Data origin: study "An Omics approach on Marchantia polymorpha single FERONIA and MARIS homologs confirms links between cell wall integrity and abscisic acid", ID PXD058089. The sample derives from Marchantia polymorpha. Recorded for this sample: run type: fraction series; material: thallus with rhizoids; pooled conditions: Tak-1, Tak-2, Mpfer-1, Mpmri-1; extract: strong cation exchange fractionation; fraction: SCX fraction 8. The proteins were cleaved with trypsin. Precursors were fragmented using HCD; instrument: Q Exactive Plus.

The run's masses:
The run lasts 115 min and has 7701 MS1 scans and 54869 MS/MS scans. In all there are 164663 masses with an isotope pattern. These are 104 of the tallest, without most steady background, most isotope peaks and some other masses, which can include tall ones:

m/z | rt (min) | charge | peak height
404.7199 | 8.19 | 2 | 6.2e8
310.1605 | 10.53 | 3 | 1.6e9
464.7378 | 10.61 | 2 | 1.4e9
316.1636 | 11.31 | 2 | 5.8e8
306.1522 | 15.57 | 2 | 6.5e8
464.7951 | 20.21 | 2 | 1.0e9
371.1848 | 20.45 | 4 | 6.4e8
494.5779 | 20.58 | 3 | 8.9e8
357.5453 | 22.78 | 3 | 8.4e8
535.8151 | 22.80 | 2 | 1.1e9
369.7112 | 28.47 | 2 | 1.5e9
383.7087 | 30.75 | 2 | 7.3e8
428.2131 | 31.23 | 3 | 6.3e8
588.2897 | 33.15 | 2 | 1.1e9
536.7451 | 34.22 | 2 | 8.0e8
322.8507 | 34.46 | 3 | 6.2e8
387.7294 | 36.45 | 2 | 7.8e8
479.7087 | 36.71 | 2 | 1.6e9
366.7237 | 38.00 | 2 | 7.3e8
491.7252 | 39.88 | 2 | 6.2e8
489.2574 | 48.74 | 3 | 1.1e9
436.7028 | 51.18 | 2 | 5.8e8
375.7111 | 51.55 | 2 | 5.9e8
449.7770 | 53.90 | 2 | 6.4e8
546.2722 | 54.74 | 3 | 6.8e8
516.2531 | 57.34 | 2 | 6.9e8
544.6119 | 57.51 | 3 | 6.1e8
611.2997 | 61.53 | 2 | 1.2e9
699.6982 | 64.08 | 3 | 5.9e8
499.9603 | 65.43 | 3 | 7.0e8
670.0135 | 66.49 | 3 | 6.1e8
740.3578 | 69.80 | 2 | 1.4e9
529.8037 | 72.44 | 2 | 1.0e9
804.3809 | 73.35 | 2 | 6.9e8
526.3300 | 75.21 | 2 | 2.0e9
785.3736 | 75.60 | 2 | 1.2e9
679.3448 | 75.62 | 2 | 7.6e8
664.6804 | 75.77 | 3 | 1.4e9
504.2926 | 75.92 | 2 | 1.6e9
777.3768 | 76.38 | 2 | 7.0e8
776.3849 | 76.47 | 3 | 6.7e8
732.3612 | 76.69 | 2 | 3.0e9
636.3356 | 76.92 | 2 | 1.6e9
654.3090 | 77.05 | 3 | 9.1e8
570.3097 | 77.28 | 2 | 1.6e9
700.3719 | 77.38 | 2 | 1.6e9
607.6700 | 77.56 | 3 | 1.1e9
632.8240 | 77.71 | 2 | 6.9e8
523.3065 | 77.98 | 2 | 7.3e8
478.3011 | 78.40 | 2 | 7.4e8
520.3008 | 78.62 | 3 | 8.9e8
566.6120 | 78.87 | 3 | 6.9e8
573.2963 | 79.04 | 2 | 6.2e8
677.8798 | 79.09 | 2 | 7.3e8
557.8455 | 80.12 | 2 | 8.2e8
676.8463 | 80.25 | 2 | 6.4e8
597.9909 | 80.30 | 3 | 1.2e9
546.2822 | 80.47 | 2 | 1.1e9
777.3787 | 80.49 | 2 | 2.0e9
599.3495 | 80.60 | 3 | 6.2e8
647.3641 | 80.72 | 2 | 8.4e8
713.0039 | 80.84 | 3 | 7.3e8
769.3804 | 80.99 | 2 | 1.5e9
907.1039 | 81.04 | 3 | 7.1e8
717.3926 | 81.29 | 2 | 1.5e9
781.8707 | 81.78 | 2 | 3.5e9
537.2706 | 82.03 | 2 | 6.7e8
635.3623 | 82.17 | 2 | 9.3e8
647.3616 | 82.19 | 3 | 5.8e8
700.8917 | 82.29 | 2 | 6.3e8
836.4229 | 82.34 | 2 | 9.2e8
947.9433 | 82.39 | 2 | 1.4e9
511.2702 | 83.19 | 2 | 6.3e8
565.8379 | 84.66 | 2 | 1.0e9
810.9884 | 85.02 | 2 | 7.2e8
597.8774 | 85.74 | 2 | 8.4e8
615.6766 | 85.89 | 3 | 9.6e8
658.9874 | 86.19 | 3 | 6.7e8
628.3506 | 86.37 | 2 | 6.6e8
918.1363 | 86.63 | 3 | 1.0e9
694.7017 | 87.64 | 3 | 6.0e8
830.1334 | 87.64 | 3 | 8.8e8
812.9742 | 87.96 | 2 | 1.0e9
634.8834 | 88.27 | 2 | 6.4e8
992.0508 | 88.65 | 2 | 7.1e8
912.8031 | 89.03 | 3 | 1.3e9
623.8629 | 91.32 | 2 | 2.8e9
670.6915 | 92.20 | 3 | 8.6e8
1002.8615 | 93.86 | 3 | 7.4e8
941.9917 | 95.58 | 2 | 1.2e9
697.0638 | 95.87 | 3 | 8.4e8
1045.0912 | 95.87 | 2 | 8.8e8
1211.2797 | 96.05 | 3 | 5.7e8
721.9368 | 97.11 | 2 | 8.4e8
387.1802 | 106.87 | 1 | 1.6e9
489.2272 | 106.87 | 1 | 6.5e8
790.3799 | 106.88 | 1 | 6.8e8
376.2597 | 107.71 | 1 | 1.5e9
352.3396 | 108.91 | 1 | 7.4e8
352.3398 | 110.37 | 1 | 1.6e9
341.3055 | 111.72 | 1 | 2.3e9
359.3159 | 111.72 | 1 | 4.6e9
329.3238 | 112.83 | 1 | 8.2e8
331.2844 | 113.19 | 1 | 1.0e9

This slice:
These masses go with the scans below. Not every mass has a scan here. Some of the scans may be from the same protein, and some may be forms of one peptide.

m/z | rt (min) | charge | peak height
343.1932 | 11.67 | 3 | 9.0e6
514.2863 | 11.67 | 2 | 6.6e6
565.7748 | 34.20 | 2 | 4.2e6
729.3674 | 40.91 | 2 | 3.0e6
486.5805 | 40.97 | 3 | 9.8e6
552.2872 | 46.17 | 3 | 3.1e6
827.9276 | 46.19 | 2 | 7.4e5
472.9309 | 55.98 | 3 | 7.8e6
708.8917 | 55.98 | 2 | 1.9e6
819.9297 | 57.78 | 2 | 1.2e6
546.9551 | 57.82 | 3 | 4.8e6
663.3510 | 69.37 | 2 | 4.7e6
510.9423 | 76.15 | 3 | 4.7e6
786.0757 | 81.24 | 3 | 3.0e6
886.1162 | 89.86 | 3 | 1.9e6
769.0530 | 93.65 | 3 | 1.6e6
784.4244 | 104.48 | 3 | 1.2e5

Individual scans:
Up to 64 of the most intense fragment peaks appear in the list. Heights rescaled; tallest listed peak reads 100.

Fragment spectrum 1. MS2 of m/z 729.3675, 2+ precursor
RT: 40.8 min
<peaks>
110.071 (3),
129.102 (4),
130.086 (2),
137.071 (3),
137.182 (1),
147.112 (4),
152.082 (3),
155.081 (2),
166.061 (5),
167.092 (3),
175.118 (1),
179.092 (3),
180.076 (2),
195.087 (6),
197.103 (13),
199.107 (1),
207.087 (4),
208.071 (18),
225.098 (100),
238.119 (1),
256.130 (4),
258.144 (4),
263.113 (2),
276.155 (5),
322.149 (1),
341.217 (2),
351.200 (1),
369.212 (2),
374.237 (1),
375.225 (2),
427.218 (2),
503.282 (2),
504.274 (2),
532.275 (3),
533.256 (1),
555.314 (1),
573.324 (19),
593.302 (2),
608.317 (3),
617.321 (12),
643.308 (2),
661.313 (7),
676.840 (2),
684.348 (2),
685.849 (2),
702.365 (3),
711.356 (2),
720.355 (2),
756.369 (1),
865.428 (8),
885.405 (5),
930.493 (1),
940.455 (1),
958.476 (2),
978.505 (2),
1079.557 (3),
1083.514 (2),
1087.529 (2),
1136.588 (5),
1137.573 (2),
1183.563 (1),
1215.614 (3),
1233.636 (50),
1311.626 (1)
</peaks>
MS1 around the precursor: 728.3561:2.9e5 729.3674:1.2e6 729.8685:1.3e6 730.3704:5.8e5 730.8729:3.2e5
Peptide matches:
* SHPGTLYEPTVEK: 99%
Peak labels: [(225.098, "b_2"), (1233.636, "y_11"), (573.324, "y_5"), (197.103, "a_2"), (617.321, "y_11²⁺"), (865.428, "y_7"), (661.313, "int(PGTLYE)"), (1136.588, "y_10"), (885.405, "b_8"), (276.155, "y_2"), (147.112, "y_1"), (129.102, "y_1-H2O"), (207.087, "b_2-H2O"), (256.130, "int(PGT)"), (258.144, "y_2-H2O"), (1079.557, "y_9"), (608.317, "y_11-H2O²⁺"), (110.071, "immonium H"), (1215.614, "y_11-H2O"), (702.365, "y_6"), (532.275, "int(PGTLY)"), (130.086, "y_1-NH3"), (684.348, "y_6-H2O"), (155.081, "int(PG)"), (978.505, "y_8"), (427.218, "int(EPTV)"), (676.840, "y_12-H2O²⁺"), (720.355, "prec-H2O²⁺"), (369.212, "int(PGTL)"), (375.225, "y_3"), (1083.514, "b_10"), (593.302, "b_6"), (685.849, "y_12²⁺"), (555.314, "y_5-H2O"), (322.149, "b_3"), (756.369, "b_7"), (199.107, "int(PT)"), (238.119, "int(PGT-H2O)"), (1311.626, "b_12"), (533.256, "b_10-H2O²⁺")]

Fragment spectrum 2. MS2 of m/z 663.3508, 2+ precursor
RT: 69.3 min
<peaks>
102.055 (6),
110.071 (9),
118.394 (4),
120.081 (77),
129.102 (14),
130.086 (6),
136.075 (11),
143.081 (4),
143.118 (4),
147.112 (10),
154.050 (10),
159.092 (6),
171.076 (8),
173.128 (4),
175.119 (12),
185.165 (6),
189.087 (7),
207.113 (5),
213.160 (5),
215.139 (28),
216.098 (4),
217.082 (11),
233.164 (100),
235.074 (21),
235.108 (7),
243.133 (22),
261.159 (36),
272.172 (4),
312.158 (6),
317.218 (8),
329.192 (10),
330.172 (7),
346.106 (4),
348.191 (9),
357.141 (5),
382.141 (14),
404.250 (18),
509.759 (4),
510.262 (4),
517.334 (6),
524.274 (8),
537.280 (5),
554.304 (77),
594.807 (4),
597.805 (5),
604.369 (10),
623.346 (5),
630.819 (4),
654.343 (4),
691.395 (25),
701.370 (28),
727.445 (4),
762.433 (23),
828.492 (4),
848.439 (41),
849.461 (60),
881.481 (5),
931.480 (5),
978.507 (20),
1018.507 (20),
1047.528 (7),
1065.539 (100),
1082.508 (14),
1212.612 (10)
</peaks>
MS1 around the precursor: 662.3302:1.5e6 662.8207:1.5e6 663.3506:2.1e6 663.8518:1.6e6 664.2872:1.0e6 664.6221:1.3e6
Peptide matches:
* LFSESASSISGLK: 99%
Peak labels: [(1065.539, "y_11"), (233.164, "a_2"), (120.081, "immonium F"), (849.461, "y_9"), (261.159, "b_2"), (691.395, "y_7"), (762.433, "y_8"), (978.507, "y_10"), (404.250, "y_4"), (129.102, "y_1-H2O"), (217.082, "int(SE)"), (604.369, "y_6"), (147.112, "y_1"), (1212.612, "y_12"), (348.191, "b_3"), (317.218, "y_3"), (1047.528, "y_11-H2O"), (235.108, "int(FS)"), (189.087, "int(SE-CO)"), (130.086, "y_1-NH3"), (102.055, "immonium E"), (517.334, "y_5"), (207.113, "int(FS-CO)"), (597.805, "y_12-H2O²⁺"), (654.343, "prec-H2O²⁺")]
Apparently also in the isolation window: LESM(+15.99)FFPQGPR, charge 2, m/z 662.82; its peaks: y_1 175.119, b_2 243.133, y_2 272.172, y_3 329.192, y_5 554.304, y_6 701.370, y_7 848.439, y_9 1082.508

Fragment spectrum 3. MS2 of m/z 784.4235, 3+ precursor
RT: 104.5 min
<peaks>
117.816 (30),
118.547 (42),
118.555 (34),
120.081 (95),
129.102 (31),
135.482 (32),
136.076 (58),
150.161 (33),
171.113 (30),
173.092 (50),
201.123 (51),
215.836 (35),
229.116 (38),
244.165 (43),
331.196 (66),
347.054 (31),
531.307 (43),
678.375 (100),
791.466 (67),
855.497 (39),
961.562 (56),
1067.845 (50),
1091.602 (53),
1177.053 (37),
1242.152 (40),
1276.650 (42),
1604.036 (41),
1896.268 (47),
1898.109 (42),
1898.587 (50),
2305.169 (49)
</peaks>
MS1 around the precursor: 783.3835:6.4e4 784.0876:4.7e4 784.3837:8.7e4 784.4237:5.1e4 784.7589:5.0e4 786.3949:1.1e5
Peptide matches:
* TASLFGLLEAAADEGLLFVTSPK via the M+1 peak: 90%
Peak labels: [(678.375, "y_6"), (120.081, "immonium F"), (791.466, "y_7"), (331.196, "y_3"), (961.562, "y_9"), (173.092, "b_2"), (531.307, "y_5"), (244.165, "y_2"), (129.102, "y_1-H2O")]

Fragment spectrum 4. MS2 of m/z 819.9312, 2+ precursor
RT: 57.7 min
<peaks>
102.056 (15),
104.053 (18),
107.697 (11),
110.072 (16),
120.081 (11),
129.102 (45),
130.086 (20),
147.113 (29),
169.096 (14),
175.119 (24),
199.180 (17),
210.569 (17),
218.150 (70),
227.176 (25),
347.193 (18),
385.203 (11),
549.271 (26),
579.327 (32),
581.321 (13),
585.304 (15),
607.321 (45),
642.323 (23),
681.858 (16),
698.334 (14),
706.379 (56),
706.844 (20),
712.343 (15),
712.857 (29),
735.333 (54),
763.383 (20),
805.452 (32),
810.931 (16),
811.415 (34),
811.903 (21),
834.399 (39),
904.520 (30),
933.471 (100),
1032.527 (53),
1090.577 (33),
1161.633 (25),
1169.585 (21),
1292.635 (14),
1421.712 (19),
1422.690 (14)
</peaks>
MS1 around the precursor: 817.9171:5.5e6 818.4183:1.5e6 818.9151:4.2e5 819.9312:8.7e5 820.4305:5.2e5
Peptide matches:
* ILENHVVVGEAMEAK: 99%
Peak labels: [(933.471, "y_9"), (218.150, "y_2"), (706.379, "b_6"), (735.333, "y_7"), (1032.527, "y_10"), (129.102, "y_1-H2O"), (607.321, "b_5"), (834.399, "y_8"), (811.415, "prec-NH3²⁺"), (1090.577, "b_10"), (805.452, "b_7"), (579.327, "a_5"), (904.520, "b_8"), (147.113, "y_1"), (549.271, "y_5"), (227.176, "b_2"), (1161.633, "b_11"), (642.323, "y_12²⁺"), (1169.585, "y_11"), (763.383, "y_14²⁺"), (130.086, "y_1-NH3"), (706.844, "y_13²⁺"), (1421.712, "b_13"), (104.053, "immonium M"), (347.193, "y_3"), (199.180, "a_2"), (110.072, "immonium H"), (810.931, "prec-H2O²⁺"), (585.304, "y_11²⁺"), (102.056, "immonium E"), (698.334, "y_13-NH3²⁺"), (581.321, "b_11²⁺")]

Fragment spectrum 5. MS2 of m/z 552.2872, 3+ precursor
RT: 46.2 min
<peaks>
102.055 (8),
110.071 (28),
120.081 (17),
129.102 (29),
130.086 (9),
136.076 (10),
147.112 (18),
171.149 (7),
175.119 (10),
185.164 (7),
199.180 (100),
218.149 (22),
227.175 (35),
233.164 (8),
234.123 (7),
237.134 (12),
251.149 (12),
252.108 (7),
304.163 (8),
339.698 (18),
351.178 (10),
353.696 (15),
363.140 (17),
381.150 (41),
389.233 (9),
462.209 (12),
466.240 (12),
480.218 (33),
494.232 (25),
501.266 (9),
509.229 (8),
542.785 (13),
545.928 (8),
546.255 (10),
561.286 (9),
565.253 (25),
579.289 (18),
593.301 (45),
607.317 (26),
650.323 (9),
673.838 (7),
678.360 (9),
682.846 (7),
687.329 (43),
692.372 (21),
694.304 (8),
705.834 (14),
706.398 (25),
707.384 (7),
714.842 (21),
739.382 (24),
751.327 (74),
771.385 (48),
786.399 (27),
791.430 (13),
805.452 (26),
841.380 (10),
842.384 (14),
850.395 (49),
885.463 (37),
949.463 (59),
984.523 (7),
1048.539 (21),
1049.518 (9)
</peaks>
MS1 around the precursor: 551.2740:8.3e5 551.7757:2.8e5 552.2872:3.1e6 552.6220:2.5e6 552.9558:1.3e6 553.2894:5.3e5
Against scan 4, the neutral mass is about 15.99 Da heavier. The peaks in common include scan 4's b_2, b_5, b_7, y_1 and y_2. Shifted by that mass, divided by the ion's charge: scan 4's y_7 to 751.327, y_8 to 850.395, y_9 to 949.463, y_10 to 1048.539, y_11²⁺ to 593.301.
Peptide matches:
* ILENHVVVGEAM(+15.99)EAK: 99%
Peak labels: [(199.180, "a_2"), (751.327, "y_7"), (949.463, "y_9"), (850.395, "y_8"), (771.385, "y_14²⁺"), (593.301, "y_11²⁺"), (687.329, "y_7-CH4SO"), (381.150, "int(ENH)"), (885.463, "y_9-CH4SO"), (227.175, "b_2"), (480.218, "int(ENHV)"), (129.102, "y_1-H2O"), (110.071, "immonium H"), (786.399, "y_8-CH4SO"), (607.317, "b_5"), (805.452, "b_7"), (494.232, "y_4"), (739.382, "y_14-CH4SO²⁺"), (218.149, "y_2"), (714.842, "y_13²⁺"), (1048.539, "y_10"), (147.112, "y_1"), (363.140, "int(ENH-H2O)"), (353.696, "b_6²⁺"), (705.834, "y_13-H2O²⁺"), (237.134, "int(HV)"), (351.178, "int(NHV)"), (501.266, "y_5-CH4SO"), (650.323, "y_12²⁺"), (130.086, "y_1-NH3"), (304.163, "b_5²⁺"), (102.055, "immonium E"), (694.304, "y_6"), (682.846, "y_13-CH4SO²⁺"), (252.108, "int(NH)")]

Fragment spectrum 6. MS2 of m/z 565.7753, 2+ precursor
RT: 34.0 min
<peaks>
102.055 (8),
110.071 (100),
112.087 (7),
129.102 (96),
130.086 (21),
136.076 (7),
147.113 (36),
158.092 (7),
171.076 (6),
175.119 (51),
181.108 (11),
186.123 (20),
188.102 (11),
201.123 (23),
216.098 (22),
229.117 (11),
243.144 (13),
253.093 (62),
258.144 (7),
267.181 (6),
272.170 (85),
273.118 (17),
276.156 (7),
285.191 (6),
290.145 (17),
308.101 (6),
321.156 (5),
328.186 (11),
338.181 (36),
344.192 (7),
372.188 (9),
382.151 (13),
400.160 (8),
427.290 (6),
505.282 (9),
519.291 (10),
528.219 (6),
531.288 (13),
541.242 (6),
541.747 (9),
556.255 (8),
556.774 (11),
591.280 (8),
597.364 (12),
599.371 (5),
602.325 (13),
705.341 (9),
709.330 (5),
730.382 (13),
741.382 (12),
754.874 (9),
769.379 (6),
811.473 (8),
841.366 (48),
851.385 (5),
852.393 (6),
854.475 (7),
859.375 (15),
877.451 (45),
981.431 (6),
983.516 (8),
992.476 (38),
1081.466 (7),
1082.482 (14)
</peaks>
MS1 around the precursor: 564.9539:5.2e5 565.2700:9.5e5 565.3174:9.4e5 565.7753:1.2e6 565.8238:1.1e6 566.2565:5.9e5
Peptide matches:
* HDFQAAGLDR via the M+1 peak: 99%
Peak labels: [(110.071, "immonium H"), (253.093, "b_2"), (175.119, "y_1"), (877.451, "y_8"), (992.476, "y_9"), (273.118, "y_2-NH3"), (290.145, "y_2"), (602.325, "y_6"), (531.288, "y_5"), (382.151, "b_3-H2O"), (730.382, "y_7"), (400.160, "b_3"), (112.087, "immonium R-NH3"), (158.092, "y_1-NH3"), (528.219, "b_4")]

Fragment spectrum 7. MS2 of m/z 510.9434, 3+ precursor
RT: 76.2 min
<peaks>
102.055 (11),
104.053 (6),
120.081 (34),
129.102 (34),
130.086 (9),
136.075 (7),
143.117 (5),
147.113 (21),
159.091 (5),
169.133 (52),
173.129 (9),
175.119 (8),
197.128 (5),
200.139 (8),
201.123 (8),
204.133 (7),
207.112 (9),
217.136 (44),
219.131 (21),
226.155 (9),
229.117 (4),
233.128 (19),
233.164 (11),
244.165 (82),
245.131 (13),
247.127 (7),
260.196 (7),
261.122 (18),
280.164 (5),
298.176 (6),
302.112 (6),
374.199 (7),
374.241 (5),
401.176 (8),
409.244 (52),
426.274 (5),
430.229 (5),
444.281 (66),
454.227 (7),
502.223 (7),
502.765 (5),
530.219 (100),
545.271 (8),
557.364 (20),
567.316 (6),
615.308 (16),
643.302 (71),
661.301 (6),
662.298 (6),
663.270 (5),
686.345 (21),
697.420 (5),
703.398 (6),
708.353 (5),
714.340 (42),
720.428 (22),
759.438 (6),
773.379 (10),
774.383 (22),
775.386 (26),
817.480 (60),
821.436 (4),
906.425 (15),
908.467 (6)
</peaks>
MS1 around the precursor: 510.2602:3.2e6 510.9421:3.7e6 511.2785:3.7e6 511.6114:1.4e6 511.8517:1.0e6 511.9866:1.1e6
Peptide matches:
* RDEEIAPYLPSLK: 99%
Peak labels: [(530.219, "b_4"), (643.302, "b_5"), (444.281, "y_4"), (817.480, "y_7"), (409.244, "y_7²⁺"), (714.340, "b_6"), (129.102, "y_1-H2O"), (720.428, "y_6"), (686.345, "a_6"), (147.113, "y_1"), (557.364, "y_5"), (233.128, "int(PY-CO)"), (261.122, "int(PY)"), (615.308, "a_5"), (102.055, "immonium E"), (173.129, "int(SL-CO)"), (130.086, "y_1-NH3"), (201.123, "int(SL)"), (401.176, "b_3"), (136.075, "immonium Y"), (502.223, "a_4"), (260.196, "y_2"), (298.176, "int(LPS)"), (703.398, "y_6-NH3"), (280.164, "int(LPS-H2O)"), (426.274, "y_4-H2O")]

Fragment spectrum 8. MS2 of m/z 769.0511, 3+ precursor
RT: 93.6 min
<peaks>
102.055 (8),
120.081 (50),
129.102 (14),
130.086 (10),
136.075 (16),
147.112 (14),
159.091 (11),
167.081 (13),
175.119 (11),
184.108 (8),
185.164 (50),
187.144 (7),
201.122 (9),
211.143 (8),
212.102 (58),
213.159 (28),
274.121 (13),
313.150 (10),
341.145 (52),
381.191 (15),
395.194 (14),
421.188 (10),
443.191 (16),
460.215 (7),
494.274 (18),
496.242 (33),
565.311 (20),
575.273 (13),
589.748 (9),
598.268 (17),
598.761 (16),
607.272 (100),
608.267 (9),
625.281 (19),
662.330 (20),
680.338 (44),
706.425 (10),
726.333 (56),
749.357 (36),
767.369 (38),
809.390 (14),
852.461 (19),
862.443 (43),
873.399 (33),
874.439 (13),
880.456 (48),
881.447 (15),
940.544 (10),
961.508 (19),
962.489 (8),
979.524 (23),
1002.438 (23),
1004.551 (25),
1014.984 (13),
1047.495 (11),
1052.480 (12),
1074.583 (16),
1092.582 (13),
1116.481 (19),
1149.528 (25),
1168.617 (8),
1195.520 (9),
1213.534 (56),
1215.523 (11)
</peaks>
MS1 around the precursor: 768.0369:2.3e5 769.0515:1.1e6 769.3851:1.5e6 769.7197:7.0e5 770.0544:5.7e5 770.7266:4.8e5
Peptide matches:
* VLPPWLADSIPNEFTETM(+15.99)TK: 99%
Peak labels: [(607.272, "y_10²⁺"), (212.102, "int(PN)"), (726.333, "y_6"), (1213.534, "y_10"), (341.145, "int(PNE)"), (120.081, "immonium F"), (185.164, "a_2"), (680.338, "int(PPWLAD)"), (496.242, "y_4"), (873.399, "y_7"), (213.159, "b_2"), (979.524, "b_9"), (1002.438, "y_8"), (662.330, "y_6-CH4SO"), (565.311, "int(PPWLA)"), (961.508, "b_9-H2O"), (1116.481, "y_9"), (625.281, "y_5"), (494.274, "int(LPPW)"), (598.268, "y_10-H2O²⁺"), (598.761, "y_10-NH3²⁺"), (1074.583, "b_10-H2O"), (381.191, "int(PPW)"), (129.102, "y_1-H2O"), (147.112, "y_1"), (395.194, "y_3"), (575.273, "y_10-CH4SO²⁺"), (1052.480, "y_9-CH4SO"), (159.091, "immonium W"), (130.086, "y_1-NH3"), (706.425, "b_6"), (313.150, "y_5²⁺"), (1195.520, "y_10-H2O"), (201.122, "int(SI)"), (184.108, "int(PN-CO)"), (102.055, "immonium E"), (211.143, "int(LP)")]

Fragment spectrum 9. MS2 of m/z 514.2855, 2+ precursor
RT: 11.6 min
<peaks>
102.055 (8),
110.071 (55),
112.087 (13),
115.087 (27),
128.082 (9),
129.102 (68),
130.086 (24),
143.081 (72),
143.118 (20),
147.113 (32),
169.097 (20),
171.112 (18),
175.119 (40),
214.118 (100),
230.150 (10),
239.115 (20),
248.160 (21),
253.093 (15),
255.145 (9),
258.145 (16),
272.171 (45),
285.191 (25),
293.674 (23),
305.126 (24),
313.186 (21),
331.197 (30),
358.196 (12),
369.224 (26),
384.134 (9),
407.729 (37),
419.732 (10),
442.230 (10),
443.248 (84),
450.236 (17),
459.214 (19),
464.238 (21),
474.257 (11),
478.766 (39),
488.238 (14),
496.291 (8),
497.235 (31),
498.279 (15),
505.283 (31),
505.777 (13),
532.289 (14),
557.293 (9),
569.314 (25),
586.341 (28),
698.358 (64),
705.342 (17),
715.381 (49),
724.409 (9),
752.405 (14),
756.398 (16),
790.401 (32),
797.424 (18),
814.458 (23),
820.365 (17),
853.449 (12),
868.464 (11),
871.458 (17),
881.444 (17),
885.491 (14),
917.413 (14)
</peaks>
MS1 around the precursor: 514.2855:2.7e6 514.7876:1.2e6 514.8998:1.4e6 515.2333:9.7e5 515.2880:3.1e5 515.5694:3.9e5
Peptide matches:
* AAAVEASRPR: 99%
Peak labels: [(214.118, "b_3"), (443.248, "y_8²⁺"), (143.081, "b_2"), (698.358, "y_6-NH3"), (715.381, "y_6"), (272.171, "y_2"), (175.119, "y_1"), (478.766, "y_9²⁺"), (407.729, "y_7²⁺"), (505.283, "prec-H2O²⁺"), (586.341, "y_5"), (115.087, "a_2"), (285.191, "a_4"), (569.314, "y_5-NH3"), (293.674, "y_5²⁺"), (814.458, "y_7"), (313.186, "b_4"), (143.118, "int(AV-CO)"), (171.112, "int(AV)"), (797.424, "y_7-NH3"), (756.398, "b_8"), (498.279, "y_4-NH3"), (885.491, "y_8"), (505.777, "prec-NH3²⁺"), (112.087, "immonium R-NH3"), (358.196, "y_6²⁺"), (853.449, "b_9"), (868.464, "y_8-NH3"), (442.230, "b_5"), (255.145, "y_2-NH3"), (102.055, "immonium E")]
Apparently also in the isolation window: HDMKNPDGSSPETK, charge 3, m/z 514.90; its peaks: y_1 147.113, y_2 248.160, b_2 253.093, b_3 384.134, y_4 474.257, y_7 705.342, y_8 820.365, y_9 917.413

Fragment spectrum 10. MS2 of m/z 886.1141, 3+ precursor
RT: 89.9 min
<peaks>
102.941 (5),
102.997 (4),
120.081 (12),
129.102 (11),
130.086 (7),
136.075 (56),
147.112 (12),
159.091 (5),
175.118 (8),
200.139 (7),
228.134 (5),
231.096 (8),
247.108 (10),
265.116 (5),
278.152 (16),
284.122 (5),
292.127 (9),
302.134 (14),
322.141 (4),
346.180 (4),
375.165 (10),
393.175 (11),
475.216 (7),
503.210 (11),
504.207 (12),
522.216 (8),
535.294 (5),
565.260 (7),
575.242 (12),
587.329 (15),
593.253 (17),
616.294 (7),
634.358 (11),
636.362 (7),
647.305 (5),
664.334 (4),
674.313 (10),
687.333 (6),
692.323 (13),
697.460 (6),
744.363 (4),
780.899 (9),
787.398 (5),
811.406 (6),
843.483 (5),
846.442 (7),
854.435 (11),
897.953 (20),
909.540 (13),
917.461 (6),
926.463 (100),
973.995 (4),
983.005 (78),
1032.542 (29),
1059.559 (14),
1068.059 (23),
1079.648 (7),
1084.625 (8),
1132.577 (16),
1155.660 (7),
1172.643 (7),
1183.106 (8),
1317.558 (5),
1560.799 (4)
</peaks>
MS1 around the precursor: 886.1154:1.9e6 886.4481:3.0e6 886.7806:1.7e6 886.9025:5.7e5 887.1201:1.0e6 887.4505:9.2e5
Peptide matches:
* AGYTEAVLGSFSSDVIGRPDVSGLMK: 99%
Peak labels: [(926.463, "y_18²⁺"), (983.005, "y_19²⁺"), (136.075, "immonium Y"), (1032.542, "y_20²⁺"), (1068.059, "y_21²⁺"), (897.953, "y_17²⁺"), (593.253, "b_6"), (1132.577, "y_22²⁺"), (278.152, "y_2"), (1059.559, "y_10"), (302.134, "int(TEA)"), (692.323, "b_7"), (147.112, "y_1"), (575.242, "b_6-H2O"), (120.081, "immonium F"), (504.207, "b_5-H2O"), (854.435, "y_16²⁺"), (393.175, "b_4"), (129.102, "y_1-H2O"), (634.358, "y_6"), (375.165, "b_4-H2O"), (674.313, "b_7-H2O"), (247.108, "int(YT-H2O)"), (780.899, "y_15²⁺"), (292.127, "b_3"), (231.096, "int(TE)"), (1183.106, "y_23²⁺"), (522.216, "b_5"), (846.442, "y_8"), (130.086, "y_1-NH3"), (565.260, "a_6"), (1172.643, "y_11"), (636.362, "y_12²⁺"), (917.461, "y_18-H2O²⁺"), (535.294, "y_5"), (265.116, "int(YT)"), (284.122, "int(TEA-H2O)"), (787.398, "b_8-H2O"), (973.995, "y_19-H2O²⁺"), (1560.799, "y_15")]

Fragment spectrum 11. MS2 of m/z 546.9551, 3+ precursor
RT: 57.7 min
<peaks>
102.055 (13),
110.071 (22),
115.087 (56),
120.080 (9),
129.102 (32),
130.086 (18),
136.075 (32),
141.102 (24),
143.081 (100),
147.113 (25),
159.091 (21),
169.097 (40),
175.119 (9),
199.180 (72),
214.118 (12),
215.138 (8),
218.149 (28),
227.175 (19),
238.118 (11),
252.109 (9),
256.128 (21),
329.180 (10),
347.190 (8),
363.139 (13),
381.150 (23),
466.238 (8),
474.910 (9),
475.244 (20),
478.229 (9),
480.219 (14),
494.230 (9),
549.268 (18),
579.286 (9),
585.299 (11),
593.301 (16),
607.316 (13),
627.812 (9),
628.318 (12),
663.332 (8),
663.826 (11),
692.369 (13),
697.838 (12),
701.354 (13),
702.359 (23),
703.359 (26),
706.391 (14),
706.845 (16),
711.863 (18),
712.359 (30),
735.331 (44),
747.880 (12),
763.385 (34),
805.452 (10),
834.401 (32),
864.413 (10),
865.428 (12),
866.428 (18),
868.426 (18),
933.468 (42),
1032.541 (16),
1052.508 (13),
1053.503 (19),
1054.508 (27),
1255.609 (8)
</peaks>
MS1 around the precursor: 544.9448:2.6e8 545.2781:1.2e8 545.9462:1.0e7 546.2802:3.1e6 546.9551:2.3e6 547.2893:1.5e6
The same neutral mass as scan 4, in a different charge state and at about the same time. Recurring here: scan 4's y_5, y_7, y_8, y_9, y_10, y_11²⁺, y_13²⁺ and y_14²⁺.
Peptide matches:
* ILENHVVVGEAMEAK: 99%
Peak labels: [(199.180, "a_2"), (735.331, "y_7"), (933.468, "y_9"), (763.385, "y_14²⁺"), (834.401, "y_8"), (129.102, "y_1-H2O"), (218.149, "y_2"), (147.113, "y_1"), (381.150, "int(ENH)"), (702.359, "b_13-H2O²⁺"), (110.071, "immonium H"), (227.175, "b_2"), (130.086, "y_1-NH3"), (549.268, "y_5"), (706.845, "y_13²⁺"), (1032.541, "y_10"), (480.219, "int(ENHV)"), (706.391, "b_6"), (607.316, "b_5"), (363.139, "int(ENH-H2O)"), (102.055, "immonium E"), (697.838, "y_13-H2O²⁺"), (585.299, "y_11²⁺"), (805.452, "b_7"), (329.180, "y_3-H2O"), (478.229, "y_4"), (347.190, "y_3")]

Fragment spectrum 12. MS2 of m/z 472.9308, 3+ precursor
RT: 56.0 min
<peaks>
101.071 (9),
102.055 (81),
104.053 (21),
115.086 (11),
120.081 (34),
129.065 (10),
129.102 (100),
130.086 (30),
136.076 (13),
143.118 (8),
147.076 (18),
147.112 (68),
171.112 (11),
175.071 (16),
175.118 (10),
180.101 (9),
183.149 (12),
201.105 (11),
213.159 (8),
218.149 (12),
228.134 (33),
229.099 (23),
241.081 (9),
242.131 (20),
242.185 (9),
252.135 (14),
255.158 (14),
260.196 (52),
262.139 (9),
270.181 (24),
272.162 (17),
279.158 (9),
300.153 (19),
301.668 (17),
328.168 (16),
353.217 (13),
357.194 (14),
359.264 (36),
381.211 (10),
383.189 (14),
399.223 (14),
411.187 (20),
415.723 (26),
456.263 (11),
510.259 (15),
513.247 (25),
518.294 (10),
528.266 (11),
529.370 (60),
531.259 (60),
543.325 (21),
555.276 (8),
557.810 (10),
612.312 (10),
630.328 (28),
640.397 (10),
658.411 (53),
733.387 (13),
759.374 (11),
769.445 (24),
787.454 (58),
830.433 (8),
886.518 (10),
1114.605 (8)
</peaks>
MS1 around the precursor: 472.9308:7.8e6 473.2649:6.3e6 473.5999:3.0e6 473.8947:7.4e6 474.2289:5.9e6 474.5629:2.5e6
Peptide matches:
* SSKPMVEEGLVIK: 99%
Peak labels: [(129.102, "y_1-H2O"), (102.055, "immonium E"), (147.112, "y_1"), (529.370, "y_5"), (531.259, "b_5"), (787.454, "y_7"), (658.411, "y_6"), (260.196, "y_2"), (359.264, "y_3"), (130.086, "y_1-NH3"), (630.328, "b_6"), (513.247, "b_5-H2O"), (270.181, "int(GLV)"), (769.445, "y_7-H2O"), (229.099, "int(PM)"), (104.053, "immonium M"), (300.153, "int(EGL)"), (147.076, "a_2"), (175.071, "b_2"), (328.168, "int(PMV)"), (383.189, "b_4-NH3"), (399.223, "int(EGLV)"), (357.194, "int(KPM)"), (759.374, "b_7"), (201.105, "int(PM-CO)"), (171.112, "int(GL)"), (456.263, "int(KPMV)"), (612.312, "b_6-H2O"), (886.518, "y_8"), (640.397, "y_6-H2O"), (557.810, "y_10²⁺"), (242.185, "y_2-H2O"), (1114.605, "y_10"), (213.159, "int(LV)"), (143.118, "int(GL-CO)")]

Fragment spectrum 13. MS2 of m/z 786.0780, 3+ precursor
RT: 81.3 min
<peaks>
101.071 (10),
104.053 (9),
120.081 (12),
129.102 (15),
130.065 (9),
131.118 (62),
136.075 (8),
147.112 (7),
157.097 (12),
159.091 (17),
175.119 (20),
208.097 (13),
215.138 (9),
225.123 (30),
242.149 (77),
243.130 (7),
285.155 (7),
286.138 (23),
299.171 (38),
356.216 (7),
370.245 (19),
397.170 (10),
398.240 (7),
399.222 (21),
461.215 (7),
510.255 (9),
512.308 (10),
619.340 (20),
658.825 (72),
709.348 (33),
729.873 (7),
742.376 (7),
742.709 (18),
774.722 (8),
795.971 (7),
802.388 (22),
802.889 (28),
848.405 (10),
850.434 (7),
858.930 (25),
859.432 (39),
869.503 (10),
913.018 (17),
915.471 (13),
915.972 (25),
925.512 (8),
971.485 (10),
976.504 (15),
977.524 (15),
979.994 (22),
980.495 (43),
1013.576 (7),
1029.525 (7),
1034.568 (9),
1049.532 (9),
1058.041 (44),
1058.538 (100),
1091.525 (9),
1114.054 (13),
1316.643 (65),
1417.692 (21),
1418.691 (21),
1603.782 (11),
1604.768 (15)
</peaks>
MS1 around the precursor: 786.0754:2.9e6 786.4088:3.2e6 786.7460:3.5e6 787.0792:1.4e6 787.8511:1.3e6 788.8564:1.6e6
Peptide matches:
* LQGVEILWTPQDKNDTLTER: 99%
Peak labels: [(1058.538, "y_18²⁺ isotope"), (242.149, "b_2"), (658.825, "y_11²⁺"), (1316.643, "y_11"), (1058.041, "y_18²⁺"), (980.495, "y_16²⁺ isotope"), (859.432, "y_14²⁺ isotope"), (299.171, "b_3"), (709.348, "y_12²⁺"), (225.123, "b_2-NH3"), (802.889, "y_13²⁺ isotope"), (915.972, "y_15²⁺ isotope"), (858.930, "y_14²⁺"), (286.138, "int(GVE)"), (979.994, "y_16²⁺"), (802.388, "y_13²⁺"), (399.222, "int(GVEI)"), (1418.691, "y_12 isotope"), (1417.692, "y_12"), (619.340, "y_5"), (175.119, "y_1"), (370.245, "a_4"), (159.091, "immonium W"), (129.102, "int(GV-CO)"), (976.504, "y_8"), (915.471, "y_15²⁺"), (157.097, "int(GV)"), (1603.782, "y_13"), (971.485, "y_16-NH3²⁺"), (848.405, "y_7"), (101.071, "immonium Q"), (510.255, "b_5-NH3"), (1091.525, "y_9"), (1049.532, "y_18-NH3²⁺"), (215.138, "int(TL)"), (398.240, "b_4"), (285.155, "int(QGV)"), (356.216, "int(EIL)"), (1029.525, "y_17²⁺")]

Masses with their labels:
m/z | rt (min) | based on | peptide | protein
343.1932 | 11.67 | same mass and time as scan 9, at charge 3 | AAAVEASRPR | Exocyst complex component Sec8 (A0A176VWR5)
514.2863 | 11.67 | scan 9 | AAAVEASRPR | Exocyst complex component Sec8 (A0A176VWR5)
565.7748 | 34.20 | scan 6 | HDFQAAGLDR via the M+1 peak | Exocyst complex component Sec8 (A0A176VWR5)
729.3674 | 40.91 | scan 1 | SHPGTLYEPTVEK | Exocyst complex component Sec8 (A0A176VWR5)
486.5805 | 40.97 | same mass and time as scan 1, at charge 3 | SHPGTLYEPTVEK | Exocyst complex component Sec8 (A0A176VWR5)
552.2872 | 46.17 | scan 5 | ILENHVVVGEAM(+15.99)EAK | Exocyst complex component Sec8 (A0A176VWR5)
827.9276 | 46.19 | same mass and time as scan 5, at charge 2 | ILENHVVVGEAM(+15.99)EAK | Exocyst complex component Sec8 (A0A176VWR5)
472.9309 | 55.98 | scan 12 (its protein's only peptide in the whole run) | SSKPMVEEGLVIK | Lipoyl-binding domain-containing protein (A0A176VWN7) (rests on one peptide)
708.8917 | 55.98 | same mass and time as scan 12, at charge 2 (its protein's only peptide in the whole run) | SSKPMVEEGLVIK | Lipoyl-binding domain-containing protein (A0A176VWN7) (rests on one peptide)
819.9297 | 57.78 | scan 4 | ILENHVVVGEAMEAK | Exocyst complex component Sec8 (A0A176VWR5)
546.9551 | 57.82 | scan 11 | ILENHVVVGEAMEAK | Exocyst complex component Sec8 (A0A176VWR5)
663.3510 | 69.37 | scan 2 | LFSESASSISGLK | Exocyst complex component Sec8 (A0A176VWR5)
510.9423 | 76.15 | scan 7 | RDEEIAPYLPSLK | Exocyst complex component Sec8 (A0A176VWR5)
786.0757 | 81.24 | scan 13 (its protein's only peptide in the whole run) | LQGVEILWTPQDKNDTLTER | Uncharacterized protein (A0A176WRG4) (rests on one peptide)
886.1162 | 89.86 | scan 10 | AGYTEAVLGSFSSDVIGRPDVSGLMK | Exocyst complex component Sec8 (A0A176VWR5)
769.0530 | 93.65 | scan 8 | VLPPWLADSIPNEFTETM(+15.99)TK | Exocyst complex component Sec8 (A0A176VWR5)
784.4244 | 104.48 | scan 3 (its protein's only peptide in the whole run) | TASLFGLLEAAADEGLLFVTSPK via the M+1 peak | Lipoyl-binding domain-containing protein (A0A176VWN7) (rests on one peptide)

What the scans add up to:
- Scans 1, 2, 4, 5, 6, 7, 8, 9, 10 and 11: 8 peptides of Exocyst complex component Sec8 (AXG93_197s1040, A0A176VWR5). These scans cover residues 86-98, 266-275, 330-349, 399-408, 482-496, 709-721, 770-795 and 968-980 of its 1099 residues.
- Scans 3 and 12: 2 peptides of Lipoyl-binding domain-containing protein (AXG93_2210s1080, A0A176VWN7). These scans cover residues 183-205 and 219-231 of its 292 residues.